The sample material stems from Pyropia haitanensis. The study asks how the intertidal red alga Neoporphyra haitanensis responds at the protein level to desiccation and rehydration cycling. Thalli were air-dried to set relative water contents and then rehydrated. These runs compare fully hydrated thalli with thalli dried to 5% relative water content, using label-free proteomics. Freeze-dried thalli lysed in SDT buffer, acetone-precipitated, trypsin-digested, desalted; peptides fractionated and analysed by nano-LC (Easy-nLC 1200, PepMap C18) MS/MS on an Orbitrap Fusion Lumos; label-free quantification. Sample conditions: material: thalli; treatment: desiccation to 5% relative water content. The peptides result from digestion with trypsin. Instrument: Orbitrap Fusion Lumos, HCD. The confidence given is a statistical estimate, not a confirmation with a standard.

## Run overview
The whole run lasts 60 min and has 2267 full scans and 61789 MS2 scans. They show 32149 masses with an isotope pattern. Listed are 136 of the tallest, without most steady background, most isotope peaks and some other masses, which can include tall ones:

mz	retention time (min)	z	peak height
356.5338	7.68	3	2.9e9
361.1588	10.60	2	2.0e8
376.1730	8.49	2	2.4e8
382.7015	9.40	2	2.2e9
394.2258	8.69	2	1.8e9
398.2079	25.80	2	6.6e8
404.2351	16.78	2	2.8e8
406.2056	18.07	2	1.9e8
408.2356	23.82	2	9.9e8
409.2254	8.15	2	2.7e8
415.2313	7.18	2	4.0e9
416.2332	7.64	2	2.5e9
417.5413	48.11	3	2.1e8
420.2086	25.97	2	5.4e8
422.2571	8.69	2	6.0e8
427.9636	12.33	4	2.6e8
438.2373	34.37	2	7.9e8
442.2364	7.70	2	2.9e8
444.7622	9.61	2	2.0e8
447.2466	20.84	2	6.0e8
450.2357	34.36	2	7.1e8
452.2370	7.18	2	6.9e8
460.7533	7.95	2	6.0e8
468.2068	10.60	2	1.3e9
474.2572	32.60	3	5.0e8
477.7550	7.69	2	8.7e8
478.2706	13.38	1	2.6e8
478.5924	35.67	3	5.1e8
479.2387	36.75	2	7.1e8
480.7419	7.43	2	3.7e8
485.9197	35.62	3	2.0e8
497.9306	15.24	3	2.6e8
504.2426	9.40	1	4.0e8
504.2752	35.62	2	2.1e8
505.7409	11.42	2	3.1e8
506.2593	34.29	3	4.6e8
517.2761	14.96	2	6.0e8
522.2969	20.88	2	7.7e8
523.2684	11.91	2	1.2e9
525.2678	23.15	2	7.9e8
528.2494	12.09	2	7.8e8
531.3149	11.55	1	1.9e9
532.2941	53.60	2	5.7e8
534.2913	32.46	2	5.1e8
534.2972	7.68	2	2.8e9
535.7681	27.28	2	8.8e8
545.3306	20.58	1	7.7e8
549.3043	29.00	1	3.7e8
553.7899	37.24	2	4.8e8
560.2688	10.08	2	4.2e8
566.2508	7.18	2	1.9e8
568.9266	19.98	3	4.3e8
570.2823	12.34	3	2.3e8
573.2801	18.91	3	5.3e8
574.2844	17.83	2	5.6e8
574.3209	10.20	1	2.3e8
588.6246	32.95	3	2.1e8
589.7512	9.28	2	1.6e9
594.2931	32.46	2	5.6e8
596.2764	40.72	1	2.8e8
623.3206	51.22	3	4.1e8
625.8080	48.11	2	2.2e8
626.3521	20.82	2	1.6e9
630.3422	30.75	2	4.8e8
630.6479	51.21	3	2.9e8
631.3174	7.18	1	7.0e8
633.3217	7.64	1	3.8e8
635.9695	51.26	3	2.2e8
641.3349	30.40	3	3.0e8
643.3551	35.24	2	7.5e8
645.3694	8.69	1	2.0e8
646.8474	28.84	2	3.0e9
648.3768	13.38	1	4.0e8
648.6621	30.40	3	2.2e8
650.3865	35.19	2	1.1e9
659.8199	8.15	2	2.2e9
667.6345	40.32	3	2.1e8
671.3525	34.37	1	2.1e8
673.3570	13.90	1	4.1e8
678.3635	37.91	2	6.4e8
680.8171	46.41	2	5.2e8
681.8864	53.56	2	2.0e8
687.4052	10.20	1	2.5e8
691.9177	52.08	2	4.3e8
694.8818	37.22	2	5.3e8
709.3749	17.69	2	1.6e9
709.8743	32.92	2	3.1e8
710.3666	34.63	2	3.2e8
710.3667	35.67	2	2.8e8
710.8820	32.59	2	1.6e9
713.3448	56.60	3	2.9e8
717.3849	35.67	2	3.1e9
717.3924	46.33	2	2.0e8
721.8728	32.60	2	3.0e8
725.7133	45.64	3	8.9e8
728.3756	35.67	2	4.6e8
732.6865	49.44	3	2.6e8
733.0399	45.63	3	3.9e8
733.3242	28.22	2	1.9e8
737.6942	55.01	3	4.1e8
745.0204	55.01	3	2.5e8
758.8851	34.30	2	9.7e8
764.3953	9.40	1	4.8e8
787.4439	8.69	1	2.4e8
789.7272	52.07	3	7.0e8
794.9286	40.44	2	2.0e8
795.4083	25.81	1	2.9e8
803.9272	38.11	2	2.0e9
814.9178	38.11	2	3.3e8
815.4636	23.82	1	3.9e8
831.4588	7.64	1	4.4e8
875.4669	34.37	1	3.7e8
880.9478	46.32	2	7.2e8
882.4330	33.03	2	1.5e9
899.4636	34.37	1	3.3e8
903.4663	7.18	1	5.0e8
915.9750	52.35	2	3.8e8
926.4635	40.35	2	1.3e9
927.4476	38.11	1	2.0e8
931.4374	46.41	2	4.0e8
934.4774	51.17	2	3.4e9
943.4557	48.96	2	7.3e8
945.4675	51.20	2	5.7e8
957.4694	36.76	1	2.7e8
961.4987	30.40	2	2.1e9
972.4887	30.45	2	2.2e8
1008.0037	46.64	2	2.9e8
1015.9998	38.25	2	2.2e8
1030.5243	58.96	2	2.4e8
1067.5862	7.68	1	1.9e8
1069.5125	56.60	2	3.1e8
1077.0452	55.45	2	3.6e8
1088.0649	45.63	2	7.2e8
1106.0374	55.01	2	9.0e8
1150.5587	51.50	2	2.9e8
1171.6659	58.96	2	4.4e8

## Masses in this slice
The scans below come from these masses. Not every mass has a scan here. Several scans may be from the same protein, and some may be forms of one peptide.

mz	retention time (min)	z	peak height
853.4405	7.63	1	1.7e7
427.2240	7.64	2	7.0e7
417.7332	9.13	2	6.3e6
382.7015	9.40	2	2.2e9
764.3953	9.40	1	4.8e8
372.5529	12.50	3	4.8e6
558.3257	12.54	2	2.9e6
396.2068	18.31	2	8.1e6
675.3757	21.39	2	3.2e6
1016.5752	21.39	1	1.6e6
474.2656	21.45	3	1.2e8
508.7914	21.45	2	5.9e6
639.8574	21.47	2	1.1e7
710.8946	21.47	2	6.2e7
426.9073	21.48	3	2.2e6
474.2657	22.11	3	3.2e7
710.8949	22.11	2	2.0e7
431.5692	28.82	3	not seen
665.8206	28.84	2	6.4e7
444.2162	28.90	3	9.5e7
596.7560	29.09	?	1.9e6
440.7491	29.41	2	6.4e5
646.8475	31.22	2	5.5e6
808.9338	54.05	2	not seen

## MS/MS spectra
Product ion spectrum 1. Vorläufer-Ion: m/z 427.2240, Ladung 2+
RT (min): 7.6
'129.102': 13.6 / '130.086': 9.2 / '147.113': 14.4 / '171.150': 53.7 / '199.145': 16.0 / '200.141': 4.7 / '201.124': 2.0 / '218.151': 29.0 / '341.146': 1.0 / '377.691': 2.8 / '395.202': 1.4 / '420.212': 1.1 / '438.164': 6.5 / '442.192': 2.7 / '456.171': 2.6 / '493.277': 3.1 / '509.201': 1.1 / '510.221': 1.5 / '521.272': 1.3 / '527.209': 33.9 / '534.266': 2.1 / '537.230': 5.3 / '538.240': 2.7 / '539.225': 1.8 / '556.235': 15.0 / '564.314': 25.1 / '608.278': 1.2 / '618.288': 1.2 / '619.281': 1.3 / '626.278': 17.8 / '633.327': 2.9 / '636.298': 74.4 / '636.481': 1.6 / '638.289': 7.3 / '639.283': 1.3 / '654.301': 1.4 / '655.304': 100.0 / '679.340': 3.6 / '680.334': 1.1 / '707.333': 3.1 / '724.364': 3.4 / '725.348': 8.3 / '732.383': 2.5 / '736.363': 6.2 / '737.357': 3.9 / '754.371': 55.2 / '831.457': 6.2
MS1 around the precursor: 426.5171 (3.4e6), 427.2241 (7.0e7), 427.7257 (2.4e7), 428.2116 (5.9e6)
Suggested sequence: VVVNSDAK and a sodium ion in place of a proton (+21.982 Da), position not fixed by the fragments, highly likely, 90%
Assignments: y6 = 655.304 | b6 = 636.298 | y7 = 754.371 | a2 = 171.150 | y2 = 218.151 | b2 = 199.145 | y5 = 556.235 | y1 = 147.113 | y1-H2O = 129.102 | y1-NH3 = 130.086 | internal VNSD[+21.9819] = 438.164 | y7-H2O = 736.363 | y2-H2O = 200.141 | a7 = 679.340 | b7 = 707.333 | y7++ = 377.691 | y4 = 442.192 | y2-NH3 = 201.124 | b6-H2O = 618.288

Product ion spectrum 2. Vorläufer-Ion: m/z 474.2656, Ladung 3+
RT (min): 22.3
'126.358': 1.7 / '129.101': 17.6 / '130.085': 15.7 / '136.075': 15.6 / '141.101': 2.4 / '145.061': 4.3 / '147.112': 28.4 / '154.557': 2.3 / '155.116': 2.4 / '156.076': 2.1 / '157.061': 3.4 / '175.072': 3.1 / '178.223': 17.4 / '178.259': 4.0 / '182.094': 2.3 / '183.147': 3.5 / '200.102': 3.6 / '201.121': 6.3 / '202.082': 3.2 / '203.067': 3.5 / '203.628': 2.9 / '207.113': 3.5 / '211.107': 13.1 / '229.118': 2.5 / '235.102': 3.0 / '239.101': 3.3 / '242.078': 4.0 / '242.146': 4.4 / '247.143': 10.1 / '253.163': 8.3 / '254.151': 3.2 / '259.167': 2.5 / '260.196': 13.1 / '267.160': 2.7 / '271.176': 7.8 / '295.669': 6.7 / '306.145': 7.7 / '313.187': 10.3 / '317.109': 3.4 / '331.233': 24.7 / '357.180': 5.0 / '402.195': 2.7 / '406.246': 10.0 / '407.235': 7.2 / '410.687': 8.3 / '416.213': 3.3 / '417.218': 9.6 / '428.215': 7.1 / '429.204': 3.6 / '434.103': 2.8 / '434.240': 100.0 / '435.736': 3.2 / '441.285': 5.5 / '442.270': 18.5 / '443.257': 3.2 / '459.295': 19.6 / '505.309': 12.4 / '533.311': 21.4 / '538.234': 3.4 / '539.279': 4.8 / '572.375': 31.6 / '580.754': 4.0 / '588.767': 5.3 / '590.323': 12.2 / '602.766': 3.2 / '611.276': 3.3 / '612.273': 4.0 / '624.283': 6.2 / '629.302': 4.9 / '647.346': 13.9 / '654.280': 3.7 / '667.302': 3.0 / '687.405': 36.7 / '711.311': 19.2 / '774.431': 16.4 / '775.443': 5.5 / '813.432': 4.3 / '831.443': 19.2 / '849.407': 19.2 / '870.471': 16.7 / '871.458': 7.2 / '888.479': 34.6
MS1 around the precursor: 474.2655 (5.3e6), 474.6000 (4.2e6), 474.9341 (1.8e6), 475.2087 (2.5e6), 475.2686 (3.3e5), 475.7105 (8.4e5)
Suggested sequence: KAAYVGGSDLQALK, almost certain, 99%
Assignments: b4 = 434.240 | y6 = 687.405 | y9 = 888.479 | y5 = 572.375 | y1 = 147.112 | y3 = 331.233 | b5 = 533.311 | y4 = 459.295 | y8 = 831.443 | b9 = 849.407 | y4-NH3 = 442.270 | y1-H2O = 129.101 | y9-H2O = 870.471 | y7 = 774.431 | y1-NH3 = 130.085 | Y immonium = 136.075 | b7 = 647.346 | y2 = 260.196 | a5 = 505.309 | b6 = 590.323 | internal LQA = 313.187 | a4 = 406.246 | b4-NH3 = 417.218 | b3-H2O = 253.163 | b3 = 271.176 | internal AAY = 306.145 | y8-H2O++ = 407.235 | y9-NH3 = 871.458 | internal DLQA = 428.215 | b6++ = 295.669 | internal DL-CO = 201.121 | internal GS = 145.061 | y8-H2O = 813.432 | internal QA = 200.102 | internal SD = 203.067 | internal GGSD = 317.109 | internal GGS = 202.082 | b3-NH3 = 254.151 | y9-H2O++ = 435.736 | internal SD-CO = 175.072 | b5++ = 267.160 | internal DL = 229.118

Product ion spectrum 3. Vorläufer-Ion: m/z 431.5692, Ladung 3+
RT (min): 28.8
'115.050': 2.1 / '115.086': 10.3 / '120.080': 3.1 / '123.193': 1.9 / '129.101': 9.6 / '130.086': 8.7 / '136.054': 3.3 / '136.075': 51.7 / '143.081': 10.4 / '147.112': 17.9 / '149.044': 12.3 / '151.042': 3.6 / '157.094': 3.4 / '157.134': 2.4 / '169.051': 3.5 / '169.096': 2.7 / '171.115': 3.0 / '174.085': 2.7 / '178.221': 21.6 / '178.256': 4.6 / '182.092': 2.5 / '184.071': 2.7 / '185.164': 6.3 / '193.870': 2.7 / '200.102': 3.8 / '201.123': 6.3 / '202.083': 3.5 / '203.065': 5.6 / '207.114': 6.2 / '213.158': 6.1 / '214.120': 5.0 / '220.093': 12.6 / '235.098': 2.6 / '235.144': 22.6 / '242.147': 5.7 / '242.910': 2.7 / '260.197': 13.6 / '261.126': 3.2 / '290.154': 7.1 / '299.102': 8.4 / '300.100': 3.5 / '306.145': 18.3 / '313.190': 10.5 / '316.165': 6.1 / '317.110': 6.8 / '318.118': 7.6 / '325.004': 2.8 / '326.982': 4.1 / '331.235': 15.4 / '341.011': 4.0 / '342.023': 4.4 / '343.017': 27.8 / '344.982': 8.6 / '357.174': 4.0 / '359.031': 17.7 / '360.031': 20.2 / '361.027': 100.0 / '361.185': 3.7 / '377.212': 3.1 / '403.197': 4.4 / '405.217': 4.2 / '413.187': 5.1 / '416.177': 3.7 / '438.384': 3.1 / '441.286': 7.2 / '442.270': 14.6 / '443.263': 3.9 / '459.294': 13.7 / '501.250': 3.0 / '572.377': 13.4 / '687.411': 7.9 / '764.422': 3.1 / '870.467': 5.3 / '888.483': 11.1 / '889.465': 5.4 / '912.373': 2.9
Against scan 2, the neutral mass is about 128.09 Da lighter. The peaks in common include that scan's y1, y2, y3, y4, y5, y6 and y9. Shifted by that mass: scan 2's b3 to 143.081 (b2 here), b4 to 306.145 (b3 here), b5 to 405.217 (b4 here).
Suggested sequence: AAYVGGSDLQALK, almost certain, 99%
Assignments: Y immonium = 136.075 | b3 = 306.145 | y1 = 147.112 | y3 = 331.235 | y4-NH3 = 442.270 | y4 = 459.294 | y2 = 260.197 | y5 = 572.377 | y9 = 888.483 | internal LQA = 313.190 | b2 = 143.081 | a2 = 115.086 | y1-H2O = 129.101 | y1-NH3 = 130.086 | y6 = 687.411 | y4-H2O = 441.286 | internal GGSD = 317.110 | y9-H2O = 870.467 | internal VGG = 214.120 | b4 = 405.217 | internal GGS = 202.083 | b6-H2O = 501.250 | internal GGS-H2O = 184.071

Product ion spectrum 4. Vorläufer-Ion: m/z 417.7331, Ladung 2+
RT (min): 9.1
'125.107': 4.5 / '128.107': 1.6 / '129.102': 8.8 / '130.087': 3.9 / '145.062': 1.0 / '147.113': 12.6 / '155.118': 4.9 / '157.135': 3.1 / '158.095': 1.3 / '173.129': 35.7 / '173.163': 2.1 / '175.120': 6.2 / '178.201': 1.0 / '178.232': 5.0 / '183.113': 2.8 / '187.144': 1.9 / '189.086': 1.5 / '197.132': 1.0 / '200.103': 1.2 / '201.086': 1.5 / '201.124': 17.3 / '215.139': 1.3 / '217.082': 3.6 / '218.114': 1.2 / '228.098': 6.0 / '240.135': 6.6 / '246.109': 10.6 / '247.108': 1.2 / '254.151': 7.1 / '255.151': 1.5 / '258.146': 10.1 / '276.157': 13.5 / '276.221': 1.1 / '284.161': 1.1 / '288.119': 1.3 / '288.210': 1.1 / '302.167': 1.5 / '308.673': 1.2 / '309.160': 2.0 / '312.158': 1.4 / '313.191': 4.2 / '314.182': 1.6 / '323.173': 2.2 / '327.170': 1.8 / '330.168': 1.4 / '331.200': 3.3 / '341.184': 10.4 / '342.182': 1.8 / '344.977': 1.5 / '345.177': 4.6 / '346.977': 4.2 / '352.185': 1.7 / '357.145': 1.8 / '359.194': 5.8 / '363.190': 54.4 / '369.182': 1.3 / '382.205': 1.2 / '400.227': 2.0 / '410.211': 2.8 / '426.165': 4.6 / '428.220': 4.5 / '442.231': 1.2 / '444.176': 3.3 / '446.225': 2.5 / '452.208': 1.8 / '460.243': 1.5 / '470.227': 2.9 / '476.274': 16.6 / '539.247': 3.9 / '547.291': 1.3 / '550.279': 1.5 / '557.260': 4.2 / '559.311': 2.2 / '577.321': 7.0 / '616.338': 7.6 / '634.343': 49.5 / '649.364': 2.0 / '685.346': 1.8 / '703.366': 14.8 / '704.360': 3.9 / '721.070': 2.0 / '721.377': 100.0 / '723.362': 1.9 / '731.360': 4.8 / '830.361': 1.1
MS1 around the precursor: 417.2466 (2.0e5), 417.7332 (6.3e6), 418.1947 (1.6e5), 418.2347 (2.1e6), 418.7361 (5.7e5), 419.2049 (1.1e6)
Suggested sequence: LSGTISEK, almost certain, 99%
Assignments: y7 = 721.377 | y3 = 363.190 | y6 = 634.343 | a2 = 173.129 | b2 = 201.124 | y4 = 476.274 | y7-H2O = 703.366 | y2 = 276.157 | y1 = 147.113 | internal SGT = 246.109 | b4-H2O = 341.184 | b3 = 258.146 | y1-H2O = 129.102 | y6-H2O = 616.338 | y5 = 577.321 | b3-H2O = 240.135 | internal SGT-H2O = 228.098 | b4 = 359.194 | y3-H2O = 345.177 | y1-NH3 = 130.087 | internal SE = 217.082 | a4 = 331.200 | b2-H2O = 183.113 | b6 = 559.311 | y6-NH3++ = 309.160 | internal TI-CO = 187.144 | y7-H2O++ = 352.185 | internal SE-CO = 189.086 | internal ISE-H2O = 312.158 | internal ISE = 330.168 | internal TI = 215.139 | y6-H2O++ = 308.673 | internal SG = 145.062

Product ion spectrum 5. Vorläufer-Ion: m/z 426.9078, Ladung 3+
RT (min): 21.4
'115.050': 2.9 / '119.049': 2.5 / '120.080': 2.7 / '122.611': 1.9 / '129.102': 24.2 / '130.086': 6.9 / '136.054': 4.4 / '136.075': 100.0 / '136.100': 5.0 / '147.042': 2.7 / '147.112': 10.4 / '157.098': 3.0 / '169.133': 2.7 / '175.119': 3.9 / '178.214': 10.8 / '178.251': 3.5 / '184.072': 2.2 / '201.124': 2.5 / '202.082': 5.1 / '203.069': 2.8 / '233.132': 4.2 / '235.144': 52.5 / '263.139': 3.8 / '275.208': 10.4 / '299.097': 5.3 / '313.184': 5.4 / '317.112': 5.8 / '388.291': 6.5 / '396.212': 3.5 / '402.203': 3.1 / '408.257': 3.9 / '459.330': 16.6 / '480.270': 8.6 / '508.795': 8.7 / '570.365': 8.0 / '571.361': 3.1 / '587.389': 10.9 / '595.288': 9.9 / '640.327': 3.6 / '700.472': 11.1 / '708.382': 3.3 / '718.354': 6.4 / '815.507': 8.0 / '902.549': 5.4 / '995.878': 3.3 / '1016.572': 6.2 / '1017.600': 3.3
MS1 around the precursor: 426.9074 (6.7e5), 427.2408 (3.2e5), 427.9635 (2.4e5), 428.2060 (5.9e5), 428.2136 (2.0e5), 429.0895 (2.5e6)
Suggested sequence: YVGGSDLQALKK, almost certain, 99%
Assignments: Y immonium = 136.075 | a2 = 235.144 | y1-H2O = 129.102 | y4 = 459.330 | y6 = 700.472 | y5 = 587.389 | y2 = 275.208 | y1 = 147.112 | y10++ = 508.795 | y5-NH3 = 570.365 | y7 = 815.507 | y1-NH3 = 130.086 | y3 = 388.291 | y10 = 1016.572 | internal GGSD = 317.112 | internal GGS = 202.082 | y7++ = 408.257 | b2 = 263.139 | internal VG = 157.098 | internal GG = 115.050 | internal SD = 203.069 | internal GGS-H2O = 184.072

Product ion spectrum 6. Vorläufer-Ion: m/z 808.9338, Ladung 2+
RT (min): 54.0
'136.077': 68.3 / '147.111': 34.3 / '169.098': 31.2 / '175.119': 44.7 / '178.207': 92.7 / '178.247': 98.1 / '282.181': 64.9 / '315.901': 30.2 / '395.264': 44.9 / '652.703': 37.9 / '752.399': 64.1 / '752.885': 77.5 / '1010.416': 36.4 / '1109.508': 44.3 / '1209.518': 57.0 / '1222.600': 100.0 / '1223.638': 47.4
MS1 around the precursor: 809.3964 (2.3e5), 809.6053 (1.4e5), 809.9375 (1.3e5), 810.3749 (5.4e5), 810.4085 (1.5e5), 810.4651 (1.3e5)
Suggested sequence: IPAILVLEDGTYYK with a sodium ion in place of a proton (+21.982 Da); the site is not settled, about even, 40%; or another sequence or form, about even, 60%
Assignments: y10 = 1222.600 | Y immonium = 136.077 | b3 = 282.181 | y13++ = 752.399 | b4 = 395.264 | y9 = 1109.508 | y1 = 147.111 | internal PA = 169.098

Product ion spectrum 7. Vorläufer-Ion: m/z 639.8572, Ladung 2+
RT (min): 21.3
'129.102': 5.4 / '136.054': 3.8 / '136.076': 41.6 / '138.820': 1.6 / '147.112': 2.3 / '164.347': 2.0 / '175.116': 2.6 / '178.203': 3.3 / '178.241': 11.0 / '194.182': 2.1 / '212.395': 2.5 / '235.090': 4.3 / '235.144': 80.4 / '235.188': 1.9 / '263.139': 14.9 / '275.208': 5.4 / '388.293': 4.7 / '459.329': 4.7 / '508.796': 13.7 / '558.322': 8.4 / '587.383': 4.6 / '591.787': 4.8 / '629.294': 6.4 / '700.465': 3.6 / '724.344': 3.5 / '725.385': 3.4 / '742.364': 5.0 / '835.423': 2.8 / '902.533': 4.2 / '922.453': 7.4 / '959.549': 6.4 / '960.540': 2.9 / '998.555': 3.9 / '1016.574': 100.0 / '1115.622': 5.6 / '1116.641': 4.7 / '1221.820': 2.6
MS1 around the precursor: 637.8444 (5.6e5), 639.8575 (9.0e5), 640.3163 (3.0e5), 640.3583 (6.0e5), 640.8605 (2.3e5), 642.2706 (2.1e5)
Same neutral mass as scan 5, in a different charge state and at about the same time. The peaks in common include that scan's y1, y2, y3, y4, y5, y6, y10 and y10++.
Suggested sequence: YVGGSDLQALKK, almost certain, 99%
Assignments: y10 = 1016.574 | a2 = 235.144 | Y immonium = 136.076 | b2 = 263.139 | y10++ = 508.796 | y11++ = 558.322 | y9 = 959.549 | y11 = 1115.622 | y2 = 275.208 | y1-H2O = 129.102 | y3 = 388.293 | y4 = 459.329 | y5 = 587.383 | y8 = 902.533 | y10-H2O = 998.555 | y6 = 700.465 | y1 = 147.112

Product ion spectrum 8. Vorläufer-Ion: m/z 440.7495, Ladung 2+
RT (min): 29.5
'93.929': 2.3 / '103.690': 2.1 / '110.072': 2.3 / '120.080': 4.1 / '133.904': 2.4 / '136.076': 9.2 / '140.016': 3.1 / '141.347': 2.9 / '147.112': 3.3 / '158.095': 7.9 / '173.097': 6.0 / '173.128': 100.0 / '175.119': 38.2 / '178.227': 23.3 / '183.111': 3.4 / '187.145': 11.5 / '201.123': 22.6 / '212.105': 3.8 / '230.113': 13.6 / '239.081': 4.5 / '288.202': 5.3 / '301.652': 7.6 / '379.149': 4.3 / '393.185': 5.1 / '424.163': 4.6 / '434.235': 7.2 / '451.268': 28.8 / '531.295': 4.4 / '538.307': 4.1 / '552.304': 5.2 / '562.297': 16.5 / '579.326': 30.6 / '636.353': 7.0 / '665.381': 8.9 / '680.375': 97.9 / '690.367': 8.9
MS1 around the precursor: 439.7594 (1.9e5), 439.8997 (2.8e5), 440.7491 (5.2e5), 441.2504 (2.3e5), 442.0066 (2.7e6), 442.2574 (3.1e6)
Suggested sequence: SLTQYLR, highly likely, 90%
Assignments: a2 = 173.128 | y5 = 680.375 | y1 = 175.119 | y4 = 579.326 | y3 = 451.268 | b2 = 201.123 | y4-NH3 = 562.297 | internal TQ = 230.113 | Y immonium = 136.076 | y1-NH3 = 158.095 | y3-NH3 = 434.235 | y2 = 288.202 | internal TQ-H2O = 212.105 | b2-H2O = 183.111

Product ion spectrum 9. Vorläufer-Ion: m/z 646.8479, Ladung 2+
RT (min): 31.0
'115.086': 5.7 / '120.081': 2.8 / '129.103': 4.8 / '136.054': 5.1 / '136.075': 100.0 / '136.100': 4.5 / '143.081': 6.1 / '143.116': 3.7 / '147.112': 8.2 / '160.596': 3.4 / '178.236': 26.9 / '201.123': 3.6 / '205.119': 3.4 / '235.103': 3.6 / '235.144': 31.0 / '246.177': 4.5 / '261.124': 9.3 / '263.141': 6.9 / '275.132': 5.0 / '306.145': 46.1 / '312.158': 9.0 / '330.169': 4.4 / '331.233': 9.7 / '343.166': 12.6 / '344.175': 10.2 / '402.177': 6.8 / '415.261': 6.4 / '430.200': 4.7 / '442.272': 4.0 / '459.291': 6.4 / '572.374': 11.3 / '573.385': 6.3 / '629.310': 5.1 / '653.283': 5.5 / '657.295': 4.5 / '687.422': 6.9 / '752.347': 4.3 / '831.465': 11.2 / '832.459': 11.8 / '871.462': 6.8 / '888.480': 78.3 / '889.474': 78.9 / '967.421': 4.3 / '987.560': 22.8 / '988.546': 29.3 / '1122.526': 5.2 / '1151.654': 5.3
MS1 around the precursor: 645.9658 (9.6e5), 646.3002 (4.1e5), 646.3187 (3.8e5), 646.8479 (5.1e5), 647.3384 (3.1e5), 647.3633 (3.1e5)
Same neutral mass as scan 3, at another charge, but 2 min later. The peaks in common include that scan's b2, b3, y1, y3, y4, y5 and y9.
Suggested sequence: AAYVGGSDLQALK, almost certain, 99%
Assignments: Y immonium = 136.075 | y9 = 888.480 | b3 = 306.145 | internal YV-CO = 235.144 | y10 = 987.560 | y5 = 572.374 | y8 = 831.465 | y3 = 331.233 | y1 = 147.112 | internal YV = 263.141 | y9-NH3 = 871.462 | y4 = 459.291 | b2 = 143.081 | a2 = 115.086 | y1-H2O = 129.103 | y4-NH3 = 442.272

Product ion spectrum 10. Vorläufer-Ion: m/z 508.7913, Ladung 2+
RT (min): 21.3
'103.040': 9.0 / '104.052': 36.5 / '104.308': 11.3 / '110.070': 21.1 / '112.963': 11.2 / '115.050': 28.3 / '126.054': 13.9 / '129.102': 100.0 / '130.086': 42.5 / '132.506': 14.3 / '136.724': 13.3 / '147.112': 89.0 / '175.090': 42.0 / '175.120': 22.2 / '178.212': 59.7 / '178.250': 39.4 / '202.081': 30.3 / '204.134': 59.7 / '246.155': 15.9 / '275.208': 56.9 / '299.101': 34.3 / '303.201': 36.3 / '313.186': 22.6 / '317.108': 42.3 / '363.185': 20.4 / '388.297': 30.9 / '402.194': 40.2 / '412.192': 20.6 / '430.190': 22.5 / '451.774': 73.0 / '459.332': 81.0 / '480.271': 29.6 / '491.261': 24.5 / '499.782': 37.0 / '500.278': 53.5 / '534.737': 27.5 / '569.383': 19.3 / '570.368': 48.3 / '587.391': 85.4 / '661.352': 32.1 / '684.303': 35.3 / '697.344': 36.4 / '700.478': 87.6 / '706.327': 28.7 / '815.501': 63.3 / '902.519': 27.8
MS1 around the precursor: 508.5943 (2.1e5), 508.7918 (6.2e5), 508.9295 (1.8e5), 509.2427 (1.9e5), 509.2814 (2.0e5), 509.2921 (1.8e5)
Relative to scan 7, this peptide measures about 262.13 Da lighter. The two peak together, so the shorter may have broken off the longer in the ion source. Shared peaks include that scan's y1, y2, y3, y4, y5, y6 and y8.
Suggested sequence: GGSDLQALKK, almost certain, 99%
Assignments: y1-H2O = 129.102 | y1 = 147.112 | y6 = 700.478 | y5 = 587.391 | y4 = 459.332 | y8++ = 451.774 | y7 = 815.501 | y2 = 275.208 | p-NH3++ = 500.278 | y5-NH3 = 570.368 | y1-NH3 = 130.086 | b4 = 317.108 | p-H2O++ = 499.782 | b4-H2O = 299.101 | y3 = 388.297 | b3 = 202.081 | y9++ = 480.271 | b2 = 115.050 | y8 = 902.519 | internal LQA = 313.186 | b5 = 430.190

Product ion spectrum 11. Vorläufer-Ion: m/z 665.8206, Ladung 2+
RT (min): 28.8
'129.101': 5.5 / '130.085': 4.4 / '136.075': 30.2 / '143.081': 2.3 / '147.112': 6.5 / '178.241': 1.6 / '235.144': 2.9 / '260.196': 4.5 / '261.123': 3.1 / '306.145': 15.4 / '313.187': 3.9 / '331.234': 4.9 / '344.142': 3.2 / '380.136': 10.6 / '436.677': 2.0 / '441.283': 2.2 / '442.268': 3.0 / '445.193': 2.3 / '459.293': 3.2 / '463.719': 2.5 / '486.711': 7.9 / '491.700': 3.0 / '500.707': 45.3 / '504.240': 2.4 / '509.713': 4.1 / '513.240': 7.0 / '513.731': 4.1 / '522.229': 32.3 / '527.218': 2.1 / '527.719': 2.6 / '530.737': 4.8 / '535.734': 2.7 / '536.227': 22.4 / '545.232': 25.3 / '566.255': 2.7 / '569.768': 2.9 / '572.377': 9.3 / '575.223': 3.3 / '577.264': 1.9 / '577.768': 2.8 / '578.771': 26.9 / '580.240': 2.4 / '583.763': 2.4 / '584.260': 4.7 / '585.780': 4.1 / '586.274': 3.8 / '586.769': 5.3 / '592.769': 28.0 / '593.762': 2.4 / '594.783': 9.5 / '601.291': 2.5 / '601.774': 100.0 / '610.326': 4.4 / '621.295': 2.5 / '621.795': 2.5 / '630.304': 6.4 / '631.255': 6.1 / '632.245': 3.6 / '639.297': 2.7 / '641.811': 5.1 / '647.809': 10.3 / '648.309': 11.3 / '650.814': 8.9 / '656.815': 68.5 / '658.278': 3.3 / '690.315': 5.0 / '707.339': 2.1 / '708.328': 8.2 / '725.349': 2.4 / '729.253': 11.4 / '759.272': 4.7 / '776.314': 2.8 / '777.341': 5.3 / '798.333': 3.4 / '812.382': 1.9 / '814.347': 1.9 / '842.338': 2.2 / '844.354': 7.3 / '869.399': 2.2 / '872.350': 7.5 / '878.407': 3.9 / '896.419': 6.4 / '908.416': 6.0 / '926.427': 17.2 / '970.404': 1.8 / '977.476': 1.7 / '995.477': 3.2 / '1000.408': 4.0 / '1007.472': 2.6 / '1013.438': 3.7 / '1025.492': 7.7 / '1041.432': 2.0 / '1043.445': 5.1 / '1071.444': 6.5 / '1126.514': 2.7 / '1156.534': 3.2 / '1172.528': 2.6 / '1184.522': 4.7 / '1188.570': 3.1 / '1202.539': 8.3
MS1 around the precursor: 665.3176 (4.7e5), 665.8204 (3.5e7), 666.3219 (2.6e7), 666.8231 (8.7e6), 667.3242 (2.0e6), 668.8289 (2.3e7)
Compared with scan 3, this peptide measures about 37.94 Da heavier. The peaks in common include that scan's b2, b3, y1, y2, y3, y4 and y5. Shifted by that mass: scan 3's y6 to 725.349, y9 to 926.427.
Suggested sequence: AAYVGGSDLQALK with a calcium ion in place of two protons (+37.947 Da); the site is not settled, highly likely, 90%
Assignments: p-H2O++ = 656.815 | Y immonium = 136.075 | y9 = 926.427 | b3 = 306.145 | y11++ = 594.783 | y5 = 572.377 | y6-NH3 = 708.328 | y10 = 1025.492 | b9 = 872.350 | a9 = 844.354 | y1 = 147.112 | b11 = 1071.444 | y12++ = 630.304 | y9-H2O = 908.416 | y1-H2O = 129.101 | a11 = 1043.445 | y3 = 331.234 | b8 = 759.272 | b12 = 1184.522 | y2 = 260.196 | y1-NH3 = 130.085 | y11-H2O++ = 585.780 | b10 = 1000.408 | internal LQA = 313.187 | y11-NH3++ = 586.274 | y4 = 459.293 | a12 = 1156.534 | y11 = 1188.570 | y4-NH3 = 442.268 | y10-H2O = 1007.472 | y9++ = 463.719 | y12-NH3++ = 621.795 | y12-H2O++ = 621.295 | y10-H2O++ = 504.240 | y6 = 725.349 | b2 = 143.081 | y8 = 869.399 | y4-H2O = 441.283 | y6-H2O = 707.339 | y7 = 812.382

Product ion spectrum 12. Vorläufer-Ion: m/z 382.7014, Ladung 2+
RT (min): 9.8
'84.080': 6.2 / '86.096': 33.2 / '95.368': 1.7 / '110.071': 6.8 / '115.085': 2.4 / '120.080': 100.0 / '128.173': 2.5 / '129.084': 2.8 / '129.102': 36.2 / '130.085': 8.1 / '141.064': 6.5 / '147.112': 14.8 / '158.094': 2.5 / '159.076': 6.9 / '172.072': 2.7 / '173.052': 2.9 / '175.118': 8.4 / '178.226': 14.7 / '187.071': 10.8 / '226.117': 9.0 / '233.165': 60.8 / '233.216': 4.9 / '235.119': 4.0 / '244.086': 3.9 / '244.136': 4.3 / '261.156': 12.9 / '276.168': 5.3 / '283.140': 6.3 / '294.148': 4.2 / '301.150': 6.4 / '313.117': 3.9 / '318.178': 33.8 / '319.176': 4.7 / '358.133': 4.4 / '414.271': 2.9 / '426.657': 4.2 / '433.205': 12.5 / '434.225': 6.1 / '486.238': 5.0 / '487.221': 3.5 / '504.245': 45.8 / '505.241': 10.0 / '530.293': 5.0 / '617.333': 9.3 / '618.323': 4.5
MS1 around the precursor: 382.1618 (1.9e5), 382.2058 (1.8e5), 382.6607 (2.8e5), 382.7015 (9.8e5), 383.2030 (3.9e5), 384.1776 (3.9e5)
Suggested sequence: FIADGNK, almost certain, 99%
Assignments: F immonium = 120.080 | a2 = 233.165 | b5 = 504.245 | y1-H2O = 129.102 | y3 = 318.178 | L/I immonium = 86.096 | y1 = 147.112 | b2 = 261.156 | y4 = 433.205 | internal AD = 187.071 | y6 = 617.333 | y1-NH3 = 130.085 | internal AD-CO = 159.076 | y3-NH3 = 301.150 | K-NH3 immonium = 84.080 | b5-H2O = 486.238 | internal ADGN = 358.133 | y5-NH3 = 487.221 | internal GN = 172.072

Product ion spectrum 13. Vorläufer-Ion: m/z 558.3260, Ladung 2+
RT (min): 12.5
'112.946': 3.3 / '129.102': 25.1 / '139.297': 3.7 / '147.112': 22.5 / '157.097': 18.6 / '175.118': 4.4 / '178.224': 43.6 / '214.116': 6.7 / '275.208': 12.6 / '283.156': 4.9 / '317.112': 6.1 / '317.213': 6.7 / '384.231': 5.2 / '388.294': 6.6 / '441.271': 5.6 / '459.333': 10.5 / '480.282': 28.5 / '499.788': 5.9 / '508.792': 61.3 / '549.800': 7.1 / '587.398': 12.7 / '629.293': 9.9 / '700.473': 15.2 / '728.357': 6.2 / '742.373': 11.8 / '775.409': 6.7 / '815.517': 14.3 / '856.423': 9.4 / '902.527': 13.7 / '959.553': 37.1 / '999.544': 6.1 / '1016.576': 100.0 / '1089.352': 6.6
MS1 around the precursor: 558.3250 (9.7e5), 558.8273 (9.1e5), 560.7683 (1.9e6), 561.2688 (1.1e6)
Relative to scan 10, this peptide measures about 99.07 Da heavier. The peaks in common include scan 10's y1, y2, y3, y4, y5, y6, y8 and y9++. Shifted by that mass: that scan's b2 to 214.116 (b3 here).
Suggested sequence: VGGSDLQALKK, almost certain, 99%
Assignments: y10 = 1016.576 | y10++ = 508.792 | y9 = 959.553 | y9++ = 480.282 | a2 = 129.102 | y1 = 147.112 | b2 = 157.097 | y6 = 700.473 | y8 = 902.527 | y5 = 587.398 | y2 = 275.208 | y4 = 459.333 | b3 = 214.116 | y3 = 388.294 | b8 = 728.357 | internal GGSD = 317.112 | y10-NH3 = 999.544 | y10-H2O++ = 499.788

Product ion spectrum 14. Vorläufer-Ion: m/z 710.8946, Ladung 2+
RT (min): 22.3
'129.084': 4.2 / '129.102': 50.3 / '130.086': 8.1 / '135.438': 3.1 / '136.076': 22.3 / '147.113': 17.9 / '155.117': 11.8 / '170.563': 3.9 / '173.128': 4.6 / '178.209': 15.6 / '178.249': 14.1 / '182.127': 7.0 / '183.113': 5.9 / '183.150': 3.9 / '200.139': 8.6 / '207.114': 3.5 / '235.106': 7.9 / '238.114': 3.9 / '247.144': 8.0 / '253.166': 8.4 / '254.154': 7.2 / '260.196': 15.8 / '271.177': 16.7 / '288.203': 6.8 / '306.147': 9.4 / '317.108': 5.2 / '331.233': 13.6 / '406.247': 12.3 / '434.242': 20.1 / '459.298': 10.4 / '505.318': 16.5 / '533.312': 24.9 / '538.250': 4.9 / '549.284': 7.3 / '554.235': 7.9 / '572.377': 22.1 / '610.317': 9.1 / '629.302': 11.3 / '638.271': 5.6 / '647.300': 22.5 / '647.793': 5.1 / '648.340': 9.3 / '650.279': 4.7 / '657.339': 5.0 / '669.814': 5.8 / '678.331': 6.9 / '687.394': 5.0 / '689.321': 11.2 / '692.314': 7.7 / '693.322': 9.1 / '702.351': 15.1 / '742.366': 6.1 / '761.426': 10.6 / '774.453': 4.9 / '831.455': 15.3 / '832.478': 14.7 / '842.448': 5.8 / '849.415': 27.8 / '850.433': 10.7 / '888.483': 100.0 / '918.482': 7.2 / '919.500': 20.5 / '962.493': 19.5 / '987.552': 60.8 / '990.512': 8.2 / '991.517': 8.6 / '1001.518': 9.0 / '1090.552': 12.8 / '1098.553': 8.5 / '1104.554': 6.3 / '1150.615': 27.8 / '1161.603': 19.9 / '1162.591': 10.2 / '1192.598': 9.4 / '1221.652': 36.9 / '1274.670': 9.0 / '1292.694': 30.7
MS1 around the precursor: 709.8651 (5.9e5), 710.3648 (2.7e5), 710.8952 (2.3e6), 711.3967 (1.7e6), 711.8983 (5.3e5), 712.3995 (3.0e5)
Same neutral mass as scan 2, at another charge and at about the same time. Recurring here: that scan's y1, y2, y3, y4, y5, y6, y8 and y9.
Suggested sequence: KAAYVGGSDLQALK, almost certain, 99%
Assignments: y9 = 888.483 | y10 = 987.552 | y1-H2O = 129.102 | y12 = 1221.652 | y13 = 1292.694 | b9 = 849.415 | y11 = 1150.615 | b5 = 533.312 | Y immonium = 136.076 | y5 = 572.377 | b4 = 434.242 | b12 = 1161.603 | b10 = 962.493 | y1 = 147.113 | b3 = 271.177 | a5 = 505.318 | y2 = 260.196 | y8 = 831.455 | y3 = 331.233 | b11 = 1090.552 | a4 = 406.247 | y4 = 459.298 | internal AAY = 306.147 | b13 = 1274.670 | b2 = 200.139 | b3-H2O = 253.166 | y1-NH3 = 130.086 | b3-NH3 = 254.154 | b2-H2O = 182.127 | b2-NH3 = 183.113 | internal GGSD = 317.108 | y6 = 687.394

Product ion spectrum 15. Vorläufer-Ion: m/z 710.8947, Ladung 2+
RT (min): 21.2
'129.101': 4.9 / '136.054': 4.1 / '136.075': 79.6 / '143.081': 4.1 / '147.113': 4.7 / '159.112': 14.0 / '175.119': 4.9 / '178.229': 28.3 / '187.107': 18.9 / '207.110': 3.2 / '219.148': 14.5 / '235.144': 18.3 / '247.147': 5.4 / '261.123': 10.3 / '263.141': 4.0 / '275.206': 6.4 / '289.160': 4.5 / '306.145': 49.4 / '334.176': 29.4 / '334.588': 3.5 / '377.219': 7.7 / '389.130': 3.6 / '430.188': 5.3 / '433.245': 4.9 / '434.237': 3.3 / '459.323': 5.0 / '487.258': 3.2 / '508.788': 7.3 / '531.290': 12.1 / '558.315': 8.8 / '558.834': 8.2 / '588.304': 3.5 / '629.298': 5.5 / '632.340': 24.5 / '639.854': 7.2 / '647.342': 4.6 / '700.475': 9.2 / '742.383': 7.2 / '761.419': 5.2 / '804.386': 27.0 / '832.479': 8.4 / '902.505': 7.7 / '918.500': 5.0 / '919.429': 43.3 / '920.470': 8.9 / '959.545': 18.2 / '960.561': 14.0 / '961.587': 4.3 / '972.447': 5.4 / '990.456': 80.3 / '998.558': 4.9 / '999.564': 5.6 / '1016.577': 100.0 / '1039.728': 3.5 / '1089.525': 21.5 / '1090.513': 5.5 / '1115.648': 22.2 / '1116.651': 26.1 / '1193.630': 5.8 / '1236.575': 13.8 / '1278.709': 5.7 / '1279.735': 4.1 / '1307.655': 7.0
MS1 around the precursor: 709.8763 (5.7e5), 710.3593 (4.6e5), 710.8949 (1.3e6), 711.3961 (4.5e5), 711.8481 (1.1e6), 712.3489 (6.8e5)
Relative to scan 3, this peptide measures about 128.09 Da heavier. Recurring here: scan 3's b2, b3 and y1. Shifted by that mass: that scan's y3 to 459.323 (y4 here), y5 to 700.475 (y6 here), y9 to 1016.577 (y10 here).
Suggested sequence: AAYVGGSDLQALKK, almost certain, 99%
Assignments: y10 = 1016.577 | Y immonium = 136.075 | b3 = 306.145 | internal AYV = 334.176 | y11 M+1 = 1116.651 | y11 = 1115.648 | y9 = 959.545 | y6 = 700.475 | y11++ = 558.315 | y10++ = 508.788 | y12++ = 639.854 | y2 = 275.206 | y12 = 1278.709 | y10-NH3 = 999.564 | y4 = 459.323 | y1-H2O = 129.101 | y10-H2O = 998.558 | y1 = 147.113 | b2 = 143.081

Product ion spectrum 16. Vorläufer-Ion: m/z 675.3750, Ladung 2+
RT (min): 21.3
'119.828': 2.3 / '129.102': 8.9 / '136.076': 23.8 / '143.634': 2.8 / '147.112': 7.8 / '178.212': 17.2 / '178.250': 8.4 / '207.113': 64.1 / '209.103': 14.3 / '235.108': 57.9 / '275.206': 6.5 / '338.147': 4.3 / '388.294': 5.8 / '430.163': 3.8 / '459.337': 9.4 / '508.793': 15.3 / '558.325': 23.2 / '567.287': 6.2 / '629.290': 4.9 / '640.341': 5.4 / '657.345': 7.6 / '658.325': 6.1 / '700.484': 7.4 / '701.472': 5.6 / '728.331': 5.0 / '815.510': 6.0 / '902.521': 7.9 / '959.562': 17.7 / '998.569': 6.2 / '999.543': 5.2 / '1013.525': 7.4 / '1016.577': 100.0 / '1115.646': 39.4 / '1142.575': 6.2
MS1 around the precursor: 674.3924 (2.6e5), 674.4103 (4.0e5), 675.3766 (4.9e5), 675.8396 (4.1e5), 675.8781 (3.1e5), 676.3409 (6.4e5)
Compared with scan 5, the neutral mass is about 71.03 Da heavier. The peaks in common include that scan's y1, y2, y3, y4, y6, y7, y10 and y10++.
Suggested sequence: AYVGGSDLQALKK, almost certain, 99%
Assignments: y10 = 1016.577 | a2 = 207.113 | b2 = 235.108 | y11 = 1115.646 | Y immonium = 136.076 | y11++ = 558.325 | y9 = 959.562 | y10++ = 508.793 | y4 = 459.337 | y1-H2O = 129.102 | y8 = 902.521 | y1 = 147.112 | y6 = 700.484 | y2 = 275.206 | y10-H2O = 998.569 | y7 = 815.510 | y3 = 388.294 | y10-NH3 = 999.543

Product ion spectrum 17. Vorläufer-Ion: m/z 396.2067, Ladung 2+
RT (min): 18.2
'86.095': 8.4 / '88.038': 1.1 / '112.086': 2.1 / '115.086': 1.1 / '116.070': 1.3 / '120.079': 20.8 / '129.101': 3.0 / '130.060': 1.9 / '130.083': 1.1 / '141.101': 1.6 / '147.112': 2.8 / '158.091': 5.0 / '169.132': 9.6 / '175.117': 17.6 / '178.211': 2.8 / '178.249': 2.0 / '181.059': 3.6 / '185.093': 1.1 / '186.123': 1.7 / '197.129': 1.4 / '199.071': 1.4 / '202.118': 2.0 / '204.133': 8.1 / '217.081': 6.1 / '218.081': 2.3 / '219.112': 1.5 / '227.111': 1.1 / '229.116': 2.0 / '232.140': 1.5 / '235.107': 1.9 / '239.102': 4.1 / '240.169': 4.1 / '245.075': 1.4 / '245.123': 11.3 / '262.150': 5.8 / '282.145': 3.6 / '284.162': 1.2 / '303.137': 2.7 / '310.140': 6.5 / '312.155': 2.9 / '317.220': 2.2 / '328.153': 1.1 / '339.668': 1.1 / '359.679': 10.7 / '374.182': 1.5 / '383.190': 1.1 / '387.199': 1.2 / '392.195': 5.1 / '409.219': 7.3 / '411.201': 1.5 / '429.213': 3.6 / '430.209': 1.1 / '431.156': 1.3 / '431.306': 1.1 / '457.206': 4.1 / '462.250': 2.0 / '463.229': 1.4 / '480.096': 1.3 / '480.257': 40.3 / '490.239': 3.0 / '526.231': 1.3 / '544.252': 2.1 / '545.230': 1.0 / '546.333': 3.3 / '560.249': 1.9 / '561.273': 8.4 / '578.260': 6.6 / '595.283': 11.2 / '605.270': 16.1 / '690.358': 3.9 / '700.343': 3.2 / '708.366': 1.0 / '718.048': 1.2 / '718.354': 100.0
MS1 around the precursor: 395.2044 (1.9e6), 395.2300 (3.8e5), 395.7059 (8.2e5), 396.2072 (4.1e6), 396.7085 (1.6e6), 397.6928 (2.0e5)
Suggested sequence: VPDASFR, more likely than not, 75%; or another sequence or form, less likely, 25%
Assignments: y4 = 480.257 | F immonium = 120.079 | y1 = 175.117 | y5 = 595.283 | a2 = 169.132 | y3 = 409.219 | y5-NH3 = 578.260 | y3-NH3 = 392.195 | y1-NH3 = 158.091 | b3 = 312.155 | R-NH3 immonium = 112.086 | y4-H2O = 462.250 | b2 = 197.129 | y4-NH3 = 463.229 | p-H2O++ = 387.199 | a3 = 284.162 | b4 = 383.190 | D immonium = 88.038

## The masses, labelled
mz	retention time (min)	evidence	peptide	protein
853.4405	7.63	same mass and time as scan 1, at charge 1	VVVNSDAK, carrying a sodium ion in place of a proton (+21.982 Da) at an undetermined site	cpeB
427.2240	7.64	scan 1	VVVNSDAK with a sodium ion in place of a proton (+21.982 Da); the site is not settled	cpeB
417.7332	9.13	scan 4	LSGTISEK	Uncharacterized protein (A0ACC3CJX2)
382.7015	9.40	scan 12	FIADGNK	cpeB
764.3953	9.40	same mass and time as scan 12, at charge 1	FIADGNK	cpeB
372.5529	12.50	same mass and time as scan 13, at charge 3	VGGSDLQALKK	cpeB
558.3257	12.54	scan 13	VGGSDLQALKK	cpeB
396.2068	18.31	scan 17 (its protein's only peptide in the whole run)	VPDASFR (uncertain)	Uncharacterized protein (A0ACC3CEN8), if the peptide is right (rests on one peptide)
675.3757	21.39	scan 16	AYVGGSDLQALKK	cpeB
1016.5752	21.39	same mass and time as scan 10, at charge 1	GGSDLQALKK	cpeB
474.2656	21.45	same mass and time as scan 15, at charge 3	AAYVGGSDLQALKK	cpeB
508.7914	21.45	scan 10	GGSDLQALKK	cpeB
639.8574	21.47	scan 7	YVGGSDLQALKK	cpeB
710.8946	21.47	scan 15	AAYVGGSDLQALKK	cpeB
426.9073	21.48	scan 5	YVGGSDLQALKK	cpeB
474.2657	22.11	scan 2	KAAYVGGSDLQALK	cpeB
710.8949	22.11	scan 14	KAAYVGGSDLQALK	cpeB
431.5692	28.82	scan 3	AAYVGGSDLQALK	cpeB
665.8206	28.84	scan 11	AAYVGGSDLQALK with a calcium ion in place of two protons (+37.947 Da); the site is not settled	cpeB
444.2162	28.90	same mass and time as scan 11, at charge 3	AAYVGGSDLQALK, carrying a calcium ion in place of two protons (+37.947 Da) at an undetermined site	cpeB
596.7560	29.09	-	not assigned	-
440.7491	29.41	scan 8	SLTQYLR	carA
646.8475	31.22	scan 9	AAYVGGSDLQALK	cpeB
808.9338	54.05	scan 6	IPAILVLEDGTYYK, carrying a sodium ion in place of a proton (+21.982 Da) at an undetermined site (only a guess)	carA, if the peptide is right

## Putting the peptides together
- Scans 1, 2, 3, 5, 7, 9, 10, 11, 12, 13, 14, 15 and 16: 9 peptides of R-phycoerythrin beta chain (cpeB, Q0ZHI8, Pyropia haitanensis). These scans cover residues 8-36 of its 177 residues.